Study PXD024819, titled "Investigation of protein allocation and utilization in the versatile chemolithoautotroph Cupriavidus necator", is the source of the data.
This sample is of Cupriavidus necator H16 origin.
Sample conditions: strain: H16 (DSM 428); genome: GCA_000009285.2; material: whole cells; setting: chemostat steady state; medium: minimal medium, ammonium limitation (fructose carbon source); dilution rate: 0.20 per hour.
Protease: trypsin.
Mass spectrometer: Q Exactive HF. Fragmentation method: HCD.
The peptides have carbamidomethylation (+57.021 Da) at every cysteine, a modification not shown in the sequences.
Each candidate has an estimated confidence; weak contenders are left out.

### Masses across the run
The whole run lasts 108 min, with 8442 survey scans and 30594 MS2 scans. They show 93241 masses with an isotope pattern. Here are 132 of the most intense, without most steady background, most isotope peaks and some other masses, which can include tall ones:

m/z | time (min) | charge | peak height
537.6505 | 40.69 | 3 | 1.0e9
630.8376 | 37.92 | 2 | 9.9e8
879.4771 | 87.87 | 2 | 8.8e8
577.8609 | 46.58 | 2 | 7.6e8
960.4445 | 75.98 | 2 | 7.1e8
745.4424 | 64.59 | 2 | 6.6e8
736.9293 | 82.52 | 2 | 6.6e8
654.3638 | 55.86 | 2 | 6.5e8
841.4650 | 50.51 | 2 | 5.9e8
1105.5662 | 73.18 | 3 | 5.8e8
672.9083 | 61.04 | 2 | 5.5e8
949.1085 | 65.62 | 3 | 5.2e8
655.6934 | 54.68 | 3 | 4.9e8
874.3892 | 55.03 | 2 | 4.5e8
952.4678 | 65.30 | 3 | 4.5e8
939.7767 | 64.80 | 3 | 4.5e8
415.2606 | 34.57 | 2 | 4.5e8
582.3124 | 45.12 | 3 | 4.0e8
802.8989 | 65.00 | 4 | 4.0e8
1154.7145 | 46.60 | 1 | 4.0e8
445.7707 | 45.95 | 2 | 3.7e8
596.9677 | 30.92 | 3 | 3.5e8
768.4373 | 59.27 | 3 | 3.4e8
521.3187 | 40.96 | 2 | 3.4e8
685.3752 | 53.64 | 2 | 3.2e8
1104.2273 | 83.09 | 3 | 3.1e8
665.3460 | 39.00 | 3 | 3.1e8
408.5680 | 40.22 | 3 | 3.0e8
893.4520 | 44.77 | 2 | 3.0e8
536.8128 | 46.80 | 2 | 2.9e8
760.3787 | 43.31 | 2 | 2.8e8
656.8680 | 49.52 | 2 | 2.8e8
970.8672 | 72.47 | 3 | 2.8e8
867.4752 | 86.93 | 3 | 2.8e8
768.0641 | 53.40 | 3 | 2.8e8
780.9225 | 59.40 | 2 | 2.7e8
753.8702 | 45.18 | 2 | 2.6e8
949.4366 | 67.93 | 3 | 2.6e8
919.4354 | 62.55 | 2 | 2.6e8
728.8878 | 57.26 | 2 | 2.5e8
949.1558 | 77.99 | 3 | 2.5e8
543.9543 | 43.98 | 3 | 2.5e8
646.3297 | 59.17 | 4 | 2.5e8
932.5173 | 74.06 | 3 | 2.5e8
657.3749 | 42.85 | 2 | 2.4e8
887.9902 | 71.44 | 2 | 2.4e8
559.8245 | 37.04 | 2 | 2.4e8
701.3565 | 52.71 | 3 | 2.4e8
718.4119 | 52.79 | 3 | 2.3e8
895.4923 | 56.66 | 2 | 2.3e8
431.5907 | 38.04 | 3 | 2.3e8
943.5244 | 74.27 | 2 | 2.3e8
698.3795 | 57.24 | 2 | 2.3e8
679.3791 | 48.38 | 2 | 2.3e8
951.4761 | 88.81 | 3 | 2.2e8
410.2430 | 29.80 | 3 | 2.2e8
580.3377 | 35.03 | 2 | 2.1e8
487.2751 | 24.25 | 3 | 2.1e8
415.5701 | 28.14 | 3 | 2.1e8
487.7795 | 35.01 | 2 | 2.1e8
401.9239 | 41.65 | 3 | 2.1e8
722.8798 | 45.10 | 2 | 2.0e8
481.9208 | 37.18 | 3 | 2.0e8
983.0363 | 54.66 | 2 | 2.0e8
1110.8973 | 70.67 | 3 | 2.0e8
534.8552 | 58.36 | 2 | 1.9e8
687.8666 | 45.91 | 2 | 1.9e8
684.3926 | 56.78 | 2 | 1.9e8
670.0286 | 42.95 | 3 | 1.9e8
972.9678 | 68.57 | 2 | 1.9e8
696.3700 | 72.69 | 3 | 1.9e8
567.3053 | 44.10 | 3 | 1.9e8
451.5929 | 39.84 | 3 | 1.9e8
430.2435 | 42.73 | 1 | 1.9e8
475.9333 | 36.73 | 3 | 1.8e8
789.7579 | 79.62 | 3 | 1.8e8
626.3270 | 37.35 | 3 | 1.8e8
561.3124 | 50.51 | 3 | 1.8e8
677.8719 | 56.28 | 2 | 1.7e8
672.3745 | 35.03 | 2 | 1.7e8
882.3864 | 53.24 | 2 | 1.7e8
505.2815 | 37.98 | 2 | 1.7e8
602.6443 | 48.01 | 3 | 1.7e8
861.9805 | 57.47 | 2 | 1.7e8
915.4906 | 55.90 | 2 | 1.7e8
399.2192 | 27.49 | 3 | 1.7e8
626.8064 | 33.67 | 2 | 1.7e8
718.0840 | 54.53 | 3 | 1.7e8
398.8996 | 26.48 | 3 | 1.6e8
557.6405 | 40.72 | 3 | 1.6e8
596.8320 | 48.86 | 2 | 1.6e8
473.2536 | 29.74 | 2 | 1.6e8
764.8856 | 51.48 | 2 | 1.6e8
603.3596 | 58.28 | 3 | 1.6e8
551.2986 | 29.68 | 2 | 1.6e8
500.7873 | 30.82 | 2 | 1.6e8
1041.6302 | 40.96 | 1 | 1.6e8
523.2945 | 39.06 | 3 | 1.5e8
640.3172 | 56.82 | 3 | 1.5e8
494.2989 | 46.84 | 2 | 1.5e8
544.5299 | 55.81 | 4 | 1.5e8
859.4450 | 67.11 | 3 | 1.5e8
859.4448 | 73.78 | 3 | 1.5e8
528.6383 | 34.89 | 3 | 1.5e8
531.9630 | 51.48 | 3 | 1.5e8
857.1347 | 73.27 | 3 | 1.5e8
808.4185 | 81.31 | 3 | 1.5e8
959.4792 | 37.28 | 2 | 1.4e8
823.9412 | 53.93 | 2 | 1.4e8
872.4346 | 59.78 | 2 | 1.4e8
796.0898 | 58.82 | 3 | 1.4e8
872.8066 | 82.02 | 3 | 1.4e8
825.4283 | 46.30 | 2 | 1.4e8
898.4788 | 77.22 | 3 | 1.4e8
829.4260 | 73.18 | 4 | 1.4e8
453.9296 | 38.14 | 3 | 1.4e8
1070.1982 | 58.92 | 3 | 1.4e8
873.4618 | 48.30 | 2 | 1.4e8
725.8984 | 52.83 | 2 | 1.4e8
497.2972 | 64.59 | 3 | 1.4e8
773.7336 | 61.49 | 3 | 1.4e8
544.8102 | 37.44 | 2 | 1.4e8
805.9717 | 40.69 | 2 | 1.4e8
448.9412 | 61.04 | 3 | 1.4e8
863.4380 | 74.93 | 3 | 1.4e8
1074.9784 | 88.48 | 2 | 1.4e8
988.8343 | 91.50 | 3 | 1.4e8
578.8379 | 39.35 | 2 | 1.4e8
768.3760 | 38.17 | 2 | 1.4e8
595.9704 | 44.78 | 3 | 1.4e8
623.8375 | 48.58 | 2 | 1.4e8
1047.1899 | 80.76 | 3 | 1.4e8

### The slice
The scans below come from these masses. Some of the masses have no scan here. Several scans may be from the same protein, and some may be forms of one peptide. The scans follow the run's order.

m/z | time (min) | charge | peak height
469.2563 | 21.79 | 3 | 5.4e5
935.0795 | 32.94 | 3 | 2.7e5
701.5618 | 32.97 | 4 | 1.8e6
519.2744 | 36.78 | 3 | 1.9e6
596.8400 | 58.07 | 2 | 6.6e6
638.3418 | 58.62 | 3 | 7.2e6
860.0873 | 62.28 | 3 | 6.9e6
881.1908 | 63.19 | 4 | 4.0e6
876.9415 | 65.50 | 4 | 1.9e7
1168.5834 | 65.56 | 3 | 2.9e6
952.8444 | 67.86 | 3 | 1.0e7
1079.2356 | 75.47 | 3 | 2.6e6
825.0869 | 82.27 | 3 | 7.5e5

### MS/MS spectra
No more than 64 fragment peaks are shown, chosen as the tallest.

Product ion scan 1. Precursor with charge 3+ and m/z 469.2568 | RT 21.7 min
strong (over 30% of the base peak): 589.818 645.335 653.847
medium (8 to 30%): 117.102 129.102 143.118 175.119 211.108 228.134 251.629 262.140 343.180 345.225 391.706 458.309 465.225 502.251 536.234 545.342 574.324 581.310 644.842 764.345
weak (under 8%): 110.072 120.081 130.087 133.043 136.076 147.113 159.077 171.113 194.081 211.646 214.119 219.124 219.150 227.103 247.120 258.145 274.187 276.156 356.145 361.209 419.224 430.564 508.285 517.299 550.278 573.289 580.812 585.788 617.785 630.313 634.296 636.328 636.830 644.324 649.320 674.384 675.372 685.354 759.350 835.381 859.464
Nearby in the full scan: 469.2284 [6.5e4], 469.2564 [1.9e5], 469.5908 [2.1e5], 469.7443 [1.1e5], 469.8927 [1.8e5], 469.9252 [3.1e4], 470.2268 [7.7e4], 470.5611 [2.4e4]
Best hit: VQYRGQESIAVR (confident)
Interpreted peaks: y10^2+ = 589.818 | y11^2+ = 653.847 | y11-NH3^2+ = 645.335 | y3 = 345.225 | y1 = 175.119 | y5 = 545.342 | b2 = 228.134 | AV-CO internal = 143.118 | y11-H2O^2+ = 644.842 | y10-NH3^2+ = 581.310 | y4 = 458.309 | b2-NH3 = 211.108 | Y immonium = 136.076 | AV internal = 171.113 | y6 = 674.384 | y8 = 859.464 | y9^2+ = 508.285 | y10-H2O^2+ = 580.812 | y2 = 274.187

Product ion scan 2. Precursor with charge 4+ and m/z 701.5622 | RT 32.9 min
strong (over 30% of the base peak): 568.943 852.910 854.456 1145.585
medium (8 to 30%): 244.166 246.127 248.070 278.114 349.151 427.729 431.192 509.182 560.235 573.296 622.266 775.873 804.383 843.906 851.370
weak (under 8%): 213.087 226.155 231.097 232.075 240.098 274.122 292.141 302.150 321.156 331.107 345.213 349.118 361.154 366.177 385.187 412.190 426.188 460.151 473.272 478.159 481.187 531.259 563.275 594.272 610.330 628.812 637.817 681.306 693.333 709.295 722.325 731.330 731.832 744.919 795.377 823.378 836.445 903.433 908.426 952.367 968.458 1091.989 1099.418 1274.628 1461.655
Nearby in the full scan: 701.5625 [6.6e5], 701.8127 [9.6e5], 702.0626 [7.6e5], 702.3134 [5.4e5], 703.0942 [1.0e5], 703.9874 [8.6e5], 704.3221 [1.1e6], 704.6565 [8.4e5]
Best hit: GGYACISCTEPGFEEPGHPFHQTPK (confident)
Interpreted peaks: y15^2+ = 852.910 | y15^3+ = 568.943 | y7 = 854.456 | y10 = 1145.585 | y2 = 244.166 | y14^2+ = 804.383 | y10^2+ = 573.296 | PGFEE internal = 560.235 | b3 = 278.114 | y13^2+ = 775.873 | b4 = 349.151 | b6 = 622.266 | b5 = 509.182 | EPGF internal = 431.192 | y7^2+ = 427.729 | y15-H2O^2+ = 843.906 | SC internal = 248.070 | CI-CO internal = 246.127 | y11-H2O^2+ = 628.812 | y3 = 345.213 | PGF internal = 302.150 | y5 = 610.330 | a6 = 594.272 | TE internal = 231.097 | y12-H2O^2+ = 693.333 | a4 = 321.156 | y2-H2O = 226.155 | AC internal = 232.075 | y11^2+ = 637.817 | b7 = 709.295 | y16-H2O^2+ = 908.426 | SCTE internal = 478.159 | SCT-H2O internal = 331.107 | CIS internal = 361.154 | CI internal = 274.122 | a5 = 481.187 | y4 = 473.272 | b9-H2O = 952.367 | y14-H2O^2+ = 795.377 | SCT internal = 349.118 | PGH internal = 292.141 | y7-H2O = 836.445 | TE-H2O internal = 213.087 | y11 = 1274.628 | b10 = 1099.418 | a7 = 681.306

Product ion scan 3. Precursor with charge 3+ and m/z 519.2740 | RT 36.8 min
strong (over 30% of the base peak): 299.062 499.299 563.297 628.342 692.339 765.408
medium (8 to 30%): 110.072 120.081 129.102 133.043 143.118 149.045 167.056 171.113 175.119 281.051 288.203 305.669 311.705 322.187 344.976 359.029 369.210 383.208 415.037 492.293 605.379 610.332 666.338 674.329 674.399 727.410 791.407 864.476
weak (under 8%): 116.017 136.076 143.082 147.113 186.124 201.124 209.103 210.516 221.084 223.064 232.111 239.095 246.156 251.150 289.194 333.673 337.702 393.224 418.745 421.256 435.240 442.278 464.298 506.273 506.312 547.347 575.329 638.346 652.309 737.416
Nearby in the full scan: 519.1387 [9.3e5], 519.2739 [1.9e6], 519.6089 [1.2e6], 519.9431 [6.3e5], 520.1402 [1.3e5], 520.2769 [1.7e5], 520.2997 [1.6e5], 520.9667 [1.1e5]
Best hit: VALHALCVEGAM[Oxidation]LR (confident)
Interpreted peaks: y5 = 563.297 | y5-CH4SO = 499.299 | y6 = 692.339 | b7 = 765.408 | y6-CH4SO = 628.342 | b6 = 605.379 | C(cam) immonium = 133.043 | b5 = 492.293 | y1 = 175.119 | H immonium = 110.072 | y6-H2O = 674.329 | ALH internal = 322.187 | y7 = 791.407 | a2 = 143.118 | y7-CH4SO = 727.410 | b7^2+ = 383.208 | b8 = 864.476 | b2 = 171.113 | y2 = 288.203 | y3 = 435.240 | b4 = 421.256 | y4-CH4SO = 442.278 | y4 = 506.273 | ALHA internal = 393.224 | a7 = 737.416 | a5 = 464.298

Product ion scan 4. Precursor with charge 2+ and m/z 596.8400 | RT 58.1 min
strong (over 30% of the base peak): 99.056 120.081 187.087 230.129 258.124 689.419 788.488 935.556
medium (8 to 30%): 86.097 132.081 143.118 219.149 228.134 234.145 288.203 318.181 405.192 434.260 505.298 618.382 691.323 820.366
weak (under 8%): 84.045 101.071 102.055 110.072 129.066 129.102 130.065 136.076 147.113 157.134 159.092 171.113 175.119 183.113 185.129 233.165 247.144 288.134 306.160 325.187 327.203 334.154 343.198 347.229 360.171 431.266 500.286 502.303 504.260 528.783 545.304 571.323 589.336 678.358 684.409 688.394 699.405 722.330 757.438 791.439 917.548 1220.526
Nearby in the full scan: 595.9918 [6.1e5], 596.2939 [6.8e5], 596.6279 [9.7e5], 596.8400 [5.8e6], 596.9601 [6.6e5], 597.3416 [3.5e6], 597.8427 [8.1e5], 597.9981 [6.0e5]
Best hit: AWFVALASLSK (confident)
Interpreted peaks: b2 = 258.124 | y9 = 935.556 | y7 = 689.419 | a2 = 230.129 | F immonium = 120.081 | y8 = 788.488 | L/I immonium = 86.097 | b3 = 405.192 | y6 = 618.382 | y4 = 434.260 | y5 = 505.298 | FV-CO internal = 219.149 | FVA internal = 318.181 | y2 = 234.145 | VA-CO internal = 143.118 | W immonium = 159.092 | VA internal = 171.113 | y3 = 347.229 | FV internal = 247.144 | y1 = 147.113 | y1-H2O = 129.102 | WF internal = 334.154 | WF-CO internal = 306.160 | FVAL internal = 431.266 | y9-H2O = 917.548 | AL internal = 185.129 | b4 = 504.260 | ALAS internal = 343.198 | AL-CO internal = 157.134

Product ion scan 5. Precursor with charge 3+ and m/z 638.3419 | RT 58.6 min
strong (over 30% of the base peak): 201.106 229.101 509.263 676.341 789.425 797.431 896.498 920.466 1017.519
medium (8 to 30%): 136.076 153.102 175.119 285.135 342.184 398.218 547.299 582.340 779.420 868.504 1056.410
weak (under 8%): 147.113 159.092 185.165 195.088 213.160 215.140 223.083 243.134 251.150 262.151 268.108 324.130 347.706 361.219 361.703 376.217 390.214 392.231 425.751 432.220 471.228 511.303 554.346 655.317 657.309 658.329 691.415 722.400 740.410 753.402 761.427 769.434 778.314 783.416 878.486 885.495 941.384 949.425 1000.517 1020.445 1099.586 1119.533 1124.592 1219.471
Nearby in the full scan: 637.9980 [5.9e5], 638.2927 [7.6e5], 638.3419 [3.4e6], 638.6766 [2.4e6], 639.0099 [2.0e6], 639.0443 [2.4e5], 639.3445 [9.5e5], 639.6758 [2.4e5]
Best hit: FHLLAGTGVPMIEWVSR (confident)
Interpreted peaks: y8 = 1017.519 | y6 = 789.425 | y8^2+ = 509.263 | b8 = 797.431 | y5 = 676.341 | y7 = 920.466 | PM-CO internal = 201.106 | PM internal = 229.101 | b9 = 896.498 | y4 = 547.299 | b8-H2O = 779.420 | b3 = 398.218 | b2 = 285.135 | b5 = 582.340 | a9 = 868.504 | y1 = 175.119 | PMI internal = 342.184 | y2 = 262.151 | b4 = 511.303 | b8-H2O^2+ = 390.214 | y3 = 361.219 | PMIE internal = 471.228 | b7-H2O^2+ = 361.703 | b9-H2O = 878.486 | b7 = 740.410 | a8 = 769.434 | W immonium = 159.092 | b7-H2O = 722.400 | IE internal = 243.134 | IE-CO internal = 215.140 | b11 = 1124.592 | a5 = 554.346 | y5-H2O = 658.329 | HL internal = 251.150 | PMIEW internal = 657.309

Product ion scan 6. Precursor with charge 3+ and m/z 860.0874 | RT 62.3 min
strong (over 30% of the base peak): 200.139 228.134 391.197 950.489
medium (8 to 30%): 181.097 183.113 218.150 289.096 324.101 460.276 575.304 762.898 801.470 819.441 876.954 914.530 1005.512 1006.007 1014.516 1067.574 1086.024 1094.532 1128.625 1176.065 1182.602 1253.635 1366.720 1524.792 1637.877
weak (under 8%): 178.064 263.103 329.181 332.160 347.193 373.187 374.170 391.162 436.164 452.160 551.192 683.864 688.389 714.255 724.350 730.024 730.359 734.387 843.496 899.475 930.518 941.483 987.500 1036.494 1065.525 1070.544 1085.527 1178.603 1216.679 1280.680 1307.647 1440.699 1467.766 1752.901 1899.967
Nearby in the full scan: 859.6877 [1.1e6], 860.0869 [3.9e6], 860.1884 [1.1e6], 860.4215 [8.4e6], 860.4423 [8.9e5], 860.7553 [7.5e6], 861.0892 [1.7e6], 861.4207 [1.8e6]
Best hit: NLYCQFDLGTLADHELLDLEAK (confident)
Interpreted peaks: a2 = 200.139 | b2 = 228.134 | b3 = 391.197 | y17^2+ = 950.489 | y18-NH3^2+ = 1006.007 | y20^2+ = 1176.065 | y19^2+ = 1094.532 | y14 = 1524.792 | y2 = 218.150 | y11 = 1253.635 | y16^2+ = 876.954 | y4 = 460.276 | CQ internal = 289.096 | y14^2+ = 762.898 | y18^2+ = 1014.516 | y15^2+ = 819.441 | YC internal = 324.101 | y9 = 1067.574 | y10 = 1182.602 | y12 = 1366.720 | y19-NH3^2+ = 1086.024 | y5 = 575.304 | y18-H2O^2+ = 1005.512 | y7 = 801.470 | y15 = 1637.877 | y16 = 1752.901 | y8 = 930.518 | YCQ internal = 452.160 | y13 = 1467.766 | y6 = 688.389 | CQFD internal = 551.192 | FD internal = 263.103 | y3 = 347.193 | y19^3+ iso1 = 730.359 | y12^2+ = 683.864 | QFD internal = 391.162 | y17 = 1899.967 | b3-H2O = 373.187 | CQF internal = 436.164 | b3-NH3 = 374.170 | y13^2+ = 734.387 | y19^3+ = 730.024 | y3-H2O = 329.181 | y19-H2O^2+ = 1085.527 | y17-H2O^2+ = 941.483

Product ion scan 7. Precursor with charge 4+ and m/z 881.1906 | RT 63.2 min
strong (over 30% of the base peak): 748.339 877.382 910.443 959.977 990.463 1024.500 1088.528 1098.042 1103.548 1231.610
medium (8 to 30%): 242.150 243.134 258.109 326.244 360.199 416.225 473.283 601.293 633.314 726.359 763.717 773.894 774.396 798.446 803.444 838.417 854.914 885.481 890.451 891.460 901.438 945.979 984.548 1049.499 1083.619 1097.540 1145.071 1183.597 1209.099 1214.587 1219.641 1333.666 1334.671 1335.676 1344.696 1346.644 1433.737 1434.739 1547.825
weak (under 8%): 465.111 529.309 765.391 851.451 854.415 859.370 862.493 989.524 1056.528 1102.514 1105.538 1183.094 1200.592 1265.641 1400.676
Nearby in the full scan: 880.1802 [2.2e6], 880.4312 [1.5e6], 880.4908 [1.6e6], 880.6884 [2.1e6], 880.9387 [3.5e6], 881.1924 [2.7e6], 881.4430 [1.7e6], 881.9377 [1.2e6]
Best hit: SAGIHM[Oxidation]LWHPSLSLESGVEQLQILEDCLQGR selected as M+2 (confident)
Interpreted peaks: y8 = 990.463 | y7 = 877.382 | b17^2+ = 910.443 | b18^2+ = 959.977 | b20^2+ = 1088.528 | y9 = 1103.548 | y10 = 1231.610 | y6 = 748.339 | b19^2+ = 1024.500 | b17-H2O^2+ = 901.438 | y5 = 633.314 | b15^2+ = 838.417 | b22^2+ = 1209.099 | QL internal = 242.150 | y3 = 360.199 | b9 = 1049.499 | b21^2+ = 1145.071 | y10-NH3 = 1214.587 | EQ internal = 258.109 | b21^3+ = 763.717 | y4 = 473.283 | y11 = 1344.696 | b14^2+ iso1 = 774.396 | b14^2+ = 773.894 | b7 = 726.359 | LE internal = 243.134 | b23^2+ = 1265.641 | y7-H2O = 859.370 | b22-NH3^2+ = 1200.592

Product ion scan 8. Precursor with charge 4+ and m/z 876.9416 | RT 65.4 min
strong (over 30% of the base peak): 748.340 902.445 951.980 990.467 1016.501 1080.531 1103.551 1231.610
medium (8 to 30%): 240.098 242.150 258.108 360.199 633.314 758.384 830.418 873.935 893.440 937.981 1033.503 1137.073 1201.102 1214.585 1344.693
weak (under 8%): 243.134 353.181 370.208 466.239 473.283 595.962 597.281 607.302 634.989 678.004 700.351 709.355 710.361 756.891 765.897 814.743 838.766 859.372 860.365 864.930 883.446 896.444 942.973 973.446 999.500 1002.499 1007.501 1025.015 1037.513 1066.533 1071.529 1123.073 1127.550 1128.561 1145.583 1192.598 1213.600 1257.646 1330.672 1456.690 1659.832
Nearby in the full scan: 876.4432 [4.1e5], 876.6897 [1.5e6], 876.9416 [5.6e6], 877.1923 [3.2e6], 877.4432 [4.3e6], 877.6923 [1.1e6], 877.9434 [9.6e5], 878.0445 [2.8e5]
Best hit: SAGIHMLWHPSLSLESGVEQLQILEDCLQGR selected as M+1 (confident)
Interpreted peaks: y8 = 990.467 | b17^2+ = 902.445 | b20^2+ = 1080.531 | b18^2+ = 951.980 | y9 = 1103.551 | b19^2+ = 1016.501 | y6 = 748.340 | y10 = 1231.610 | b17-H2O^2+ = 893.440 | b15^2+ = 830.418 | y5 = 633.314 | b22^2+ = 1201.102 | b9 = 1033.503 | b21^2+ = 1137.073 | QL internal = 242.150 | y3 = 360.199 | EQ-H2O internal = 240.098 | y10-NH3 = 1214.585 | EQ internal = 258.108 | b16^2+ = 873.935 | b21^3+ = 758.384 | y11 = 1344.693 | y4 = 473.283 | b7 = 710.361 | b8 = 896.444 | b13^2+ = 709.355 | b20-H2O^2+ = 1071.529 | b14-H2O^2+ = 756.891 | b23^2+ = 1257.646 | y7-H2O = 859.372 | b6 = 597.281 | b14^2+ = 765.897 | b19-H2O^2+ = 1007.501 | y10-H2O = 1213.600 | b23^3+ = 838.766 | b21-NH3^2+ = 1128.561 | b5 = 466.239 | QLQ internal = 370.208 | b16-H2O^2+ = 864.930 | LE internal = 243.134 | b18-H2O^2+ = 942.973 | b15 = 1659.832 | b18^3+ = 634.989 | b13-H2O^2+ = 700.351 | y10-H2O^2+ = 607.302 | b19^3+ = 678.004 | b12 = 1330.672 | b22-NH3^2+ = 1192.598 | y8-NH3 = 973.446

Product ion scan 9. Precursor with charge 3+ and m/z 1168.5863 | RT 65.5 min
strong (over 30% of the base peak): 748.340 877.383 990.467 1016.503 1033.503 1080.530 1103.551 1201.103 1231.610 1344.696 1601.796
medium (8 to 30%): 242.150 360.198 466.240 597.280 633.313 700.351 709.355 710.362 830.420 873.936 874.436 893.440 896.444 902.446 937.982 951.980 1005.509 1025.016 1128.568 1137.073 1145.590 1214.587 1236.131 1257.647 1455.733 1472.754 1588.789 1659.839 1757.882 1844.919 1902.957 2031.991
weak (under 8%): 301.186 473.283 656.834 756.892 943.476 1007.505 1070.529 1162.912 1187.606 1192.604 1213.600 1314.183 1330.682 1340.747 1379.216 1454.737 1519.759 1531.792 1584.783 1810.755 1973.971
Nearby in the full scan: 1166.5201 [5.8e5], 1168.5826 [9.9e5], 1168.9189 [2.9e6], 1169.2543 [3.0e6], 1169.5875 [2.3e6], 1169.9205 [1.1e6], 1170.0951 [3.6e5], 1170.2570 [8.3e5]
Best hit: SAGIHMLWHPSLSLESGVEQLQILEDCLQGR (confident)
Interpreted peaks: y8 = 990.467 | y10 = 1231.610 | y9 = 1103.551 | y7 = 877.383 | b20^2+ = 1080.530 | b9 = 1033.503 | y11 = 1344.696 | y13 = 1601.796 | y6 = 748.340 | b22^2+ = 1201.103 | b19^2+ = 1016.503 | b21^2+ = 1137.073 | y5 = 633.313 | y12 = 1472.754 | b18^2+ = 951.980 | b17^2+ = 902.446 | y10-NH3 = 1214.587 | b15^2+ = 830.420 | b8 = 896.444 | b7 = 710.362 | b17-H2O^2+ = 893.440 | b23^2+ = 1257.647 | y3 = 360.198 | y16 = 1844.919 | b6 = 597.280 | b5 = 466.240 | b16^2+ iso1 = 874.436 | b15 = 1659.839 | b18 = 1902.957 | y15 = 1757.882 | b16^2+ = 873.936 | a9 = 1005.509 | y12-NH3 = 1455.733 | b13-H2O^2+ = 700.351 | QL internal = 242.150 | b21-NH3^2+ = 1128.568 | b13^2+ = 709.355 | y22^2+ = 1236.131 | b19 = 2031.991 | y10-H2O = 1213.600 | b12 = 1330.682 | b14-H2O^2+ = 756.892 | p-NH3^3+ = 1162.912 | y17 = 1973.971 | y12-H2O = 1454.737 | b12-H2O^2+ = 656.834 | b24^2+ = 1314.183 | y4 = 473.283 | b19-H2O^2+ = 1007.505 | y21^2+ = 1187.606 | y26^2+ = 1519.759

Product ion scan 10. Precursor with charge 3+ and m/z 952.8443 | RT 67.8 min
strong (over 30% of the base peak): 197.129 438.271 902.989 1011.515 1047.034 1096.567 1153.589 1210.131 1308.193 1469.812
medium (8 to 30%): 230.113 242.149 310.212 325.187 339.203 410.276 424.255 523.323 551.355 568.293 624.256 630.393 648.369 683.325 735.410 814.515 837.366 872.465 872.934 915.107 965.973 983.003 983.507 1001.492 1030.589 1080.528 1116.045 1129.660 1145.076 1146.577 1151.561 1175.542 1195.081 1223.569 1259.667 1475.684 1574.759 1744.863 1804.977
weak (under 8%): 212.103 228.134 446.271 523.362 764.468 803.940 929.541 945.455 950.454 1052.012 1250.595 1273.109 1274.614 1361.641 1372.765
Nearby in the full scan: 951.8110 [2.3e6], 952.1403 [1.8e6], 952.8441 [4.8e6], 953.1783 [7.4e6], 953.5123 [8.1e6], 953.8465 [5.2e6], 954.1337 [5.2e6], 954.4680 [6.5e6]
Best hit: AGLPVINVAGCPTHPGWVTDALALLSAR (confident)
Interpreted peaks: y20^2+ = 1047.034 | y14 = 1469.812 | y22^2+ = 1153.589 | y23^2+ = 1210.131 | PV internal = 197.129 | y19^2+ = 1011.515 | y21^2+ = 1096.567 | y25^2+ = 1308.193 | b5 = 438.271 | y17^2+ = 902.989 | LPV internal = 310.212 | y25^3+ = 872.465 | PVIN internal = 424.255 | y10 = 1030.589 | PVINV internal = 523.323 | y8 = 814.515 | a5 = 410.276 | b6 = 551.355 | y24^2+ = 1259.667 | y14^2+ = 735.410 | b4 = 339.203 | y11 = 1129.660 | b3 = 242.149 | y18^2+ iso1 = 983.507 | y17 = 1804.977 | y22-NH3^2+ = 1145.076 | b7-NH3 = 648.369 | y6 = 630.393 | y18^2+ = 983.003 | y9 = 929.541 | y4 = 446.271 | y13 = 1372.765 | b8 = 764.468 | a6 = 523.362 | IN internal = 228.134 | y15^2+ = 803.940

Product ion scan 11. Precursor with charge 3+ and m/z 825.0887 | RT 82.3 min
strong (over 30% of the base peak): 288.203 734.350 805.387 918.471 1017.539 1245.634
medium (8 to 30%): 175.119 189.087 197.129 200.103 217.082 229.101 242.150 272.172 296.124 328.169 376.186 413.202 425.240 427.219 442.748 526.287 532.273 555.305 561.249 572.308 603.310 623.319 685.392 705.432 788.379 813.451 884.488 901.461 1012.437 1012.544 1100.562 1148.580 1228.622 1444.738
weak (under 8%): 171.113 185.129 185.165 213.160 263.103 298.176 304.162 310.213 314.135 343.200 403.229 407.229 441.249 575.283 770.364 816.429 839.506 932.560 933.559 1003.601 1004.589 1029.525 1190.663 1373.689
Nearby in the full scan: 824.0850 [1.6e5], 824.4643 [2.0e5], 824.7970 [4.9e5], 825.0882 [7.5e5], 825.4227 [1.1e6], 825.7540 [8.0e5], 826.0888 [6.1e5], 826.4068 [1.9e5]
Best hit: DTPVIDFLQAQPMVLAMAEDIR (confident)
Interpreted peaks: y11 = 1245.634 | y7 = 805.387 | y8 = 918.471 | y2 = 288.203 | y6 = 734.350 | y9 = 1017.539 | PM internal = 229.101 | y5 = 603.310 | PMV internal = 328.169 | PV internal = 197.129 | PVID internal = 425.240 | b4 = 413.202 | y1 = 175.119 | QA internal = 200.103 | PVIDF internal = 572.308 | y4 = 532.273 | PVIDFL internal = 685.392 | a2 = 189.087 | b5 = 526.287 | y11^2+ = 623.319 | b11 = 1228.622 | b10 = 1100.562 | y10 = 1148.580 | LQ internal = 242.150 | b3-H2O = 296.124 | b7 = 788.379 | b2 = 217.082 | IDF internal = 376.186 | y13 = 1444.738 | b8 = 901.461 | LQAQ internal = 441.249 | b3 = 314.135 | y12 = 1373.689 | PVI internal = 310.213 | VI internal = 213.160 | VI-CO internal = 185.165 | DF internal = 263.103 | b9 = 1029.525 | y3 = 403.229 | LA internal = 185.129 | TPV internal = 298.176

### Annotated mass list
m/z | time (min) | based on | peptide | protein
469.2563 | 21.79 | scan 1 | VQYRGQESIAVR | PHA-granule associated protein 4 (A0AAE6DK43)
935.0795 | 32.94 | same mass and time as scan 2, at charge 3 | GGYACISCTEPGFEEPGHPFHQTPK | hoxB
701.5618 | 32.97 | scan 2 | GGYACISCTEPGFEEPGHPFHQTPK | hoxB
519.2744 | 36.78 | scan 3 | VALHALCVEGAM[Oxidation]LR | hoxB
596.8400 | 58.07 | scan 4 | AWFVALASLSK | hoxB
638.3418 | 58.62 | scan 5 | FHLLAGTGVPMIEWVSR | hoxB
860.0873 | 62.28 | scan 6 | NLYCQFDLGTLADHELLDLEAK | PHA-granule associated protein 4 (A0AAE6DK43)
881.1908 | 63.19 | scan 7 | SAGIHM[Oxidation]LWHPSLSLESGVEQLQILEDCLQGR selected as M+2 | hoxB
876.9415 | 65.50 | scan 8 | SAGIHMLWHPSLSLESGVEQLQILEDCLQGR selected as M+1 | hoxB
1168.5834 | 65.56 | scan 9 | SAGIHMLWHPSLSLESGVEQLQILEDCLQGR | hoxB
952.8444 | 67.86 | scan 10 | AGLPVINVAGCPTHPGWVTDALALLSAR | hoxB
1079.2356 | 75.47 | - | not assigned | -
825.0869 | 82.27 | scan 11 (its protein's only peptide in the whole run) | DTPVIDFLQAQPMVLAMAEDIR | H16_A0381 (rests on one peptide)

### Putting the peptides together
- Scans 1 and 6: 2 peptides of PHA-granule associated protein 4 (E6A55_32065, A0AAE6DK43). These scans cover residues 49-60 and 80-101 of its 124 residues.
- Scans 2, 3, 4, 5, 7, 8, 9 and 10: 6 peptides of hydrogenase (acceptor) (hoxB, Q79IP7). These scans cover residues 48-92, 100-116, 168-195, 270-294 and 309-319 of its 347 residues.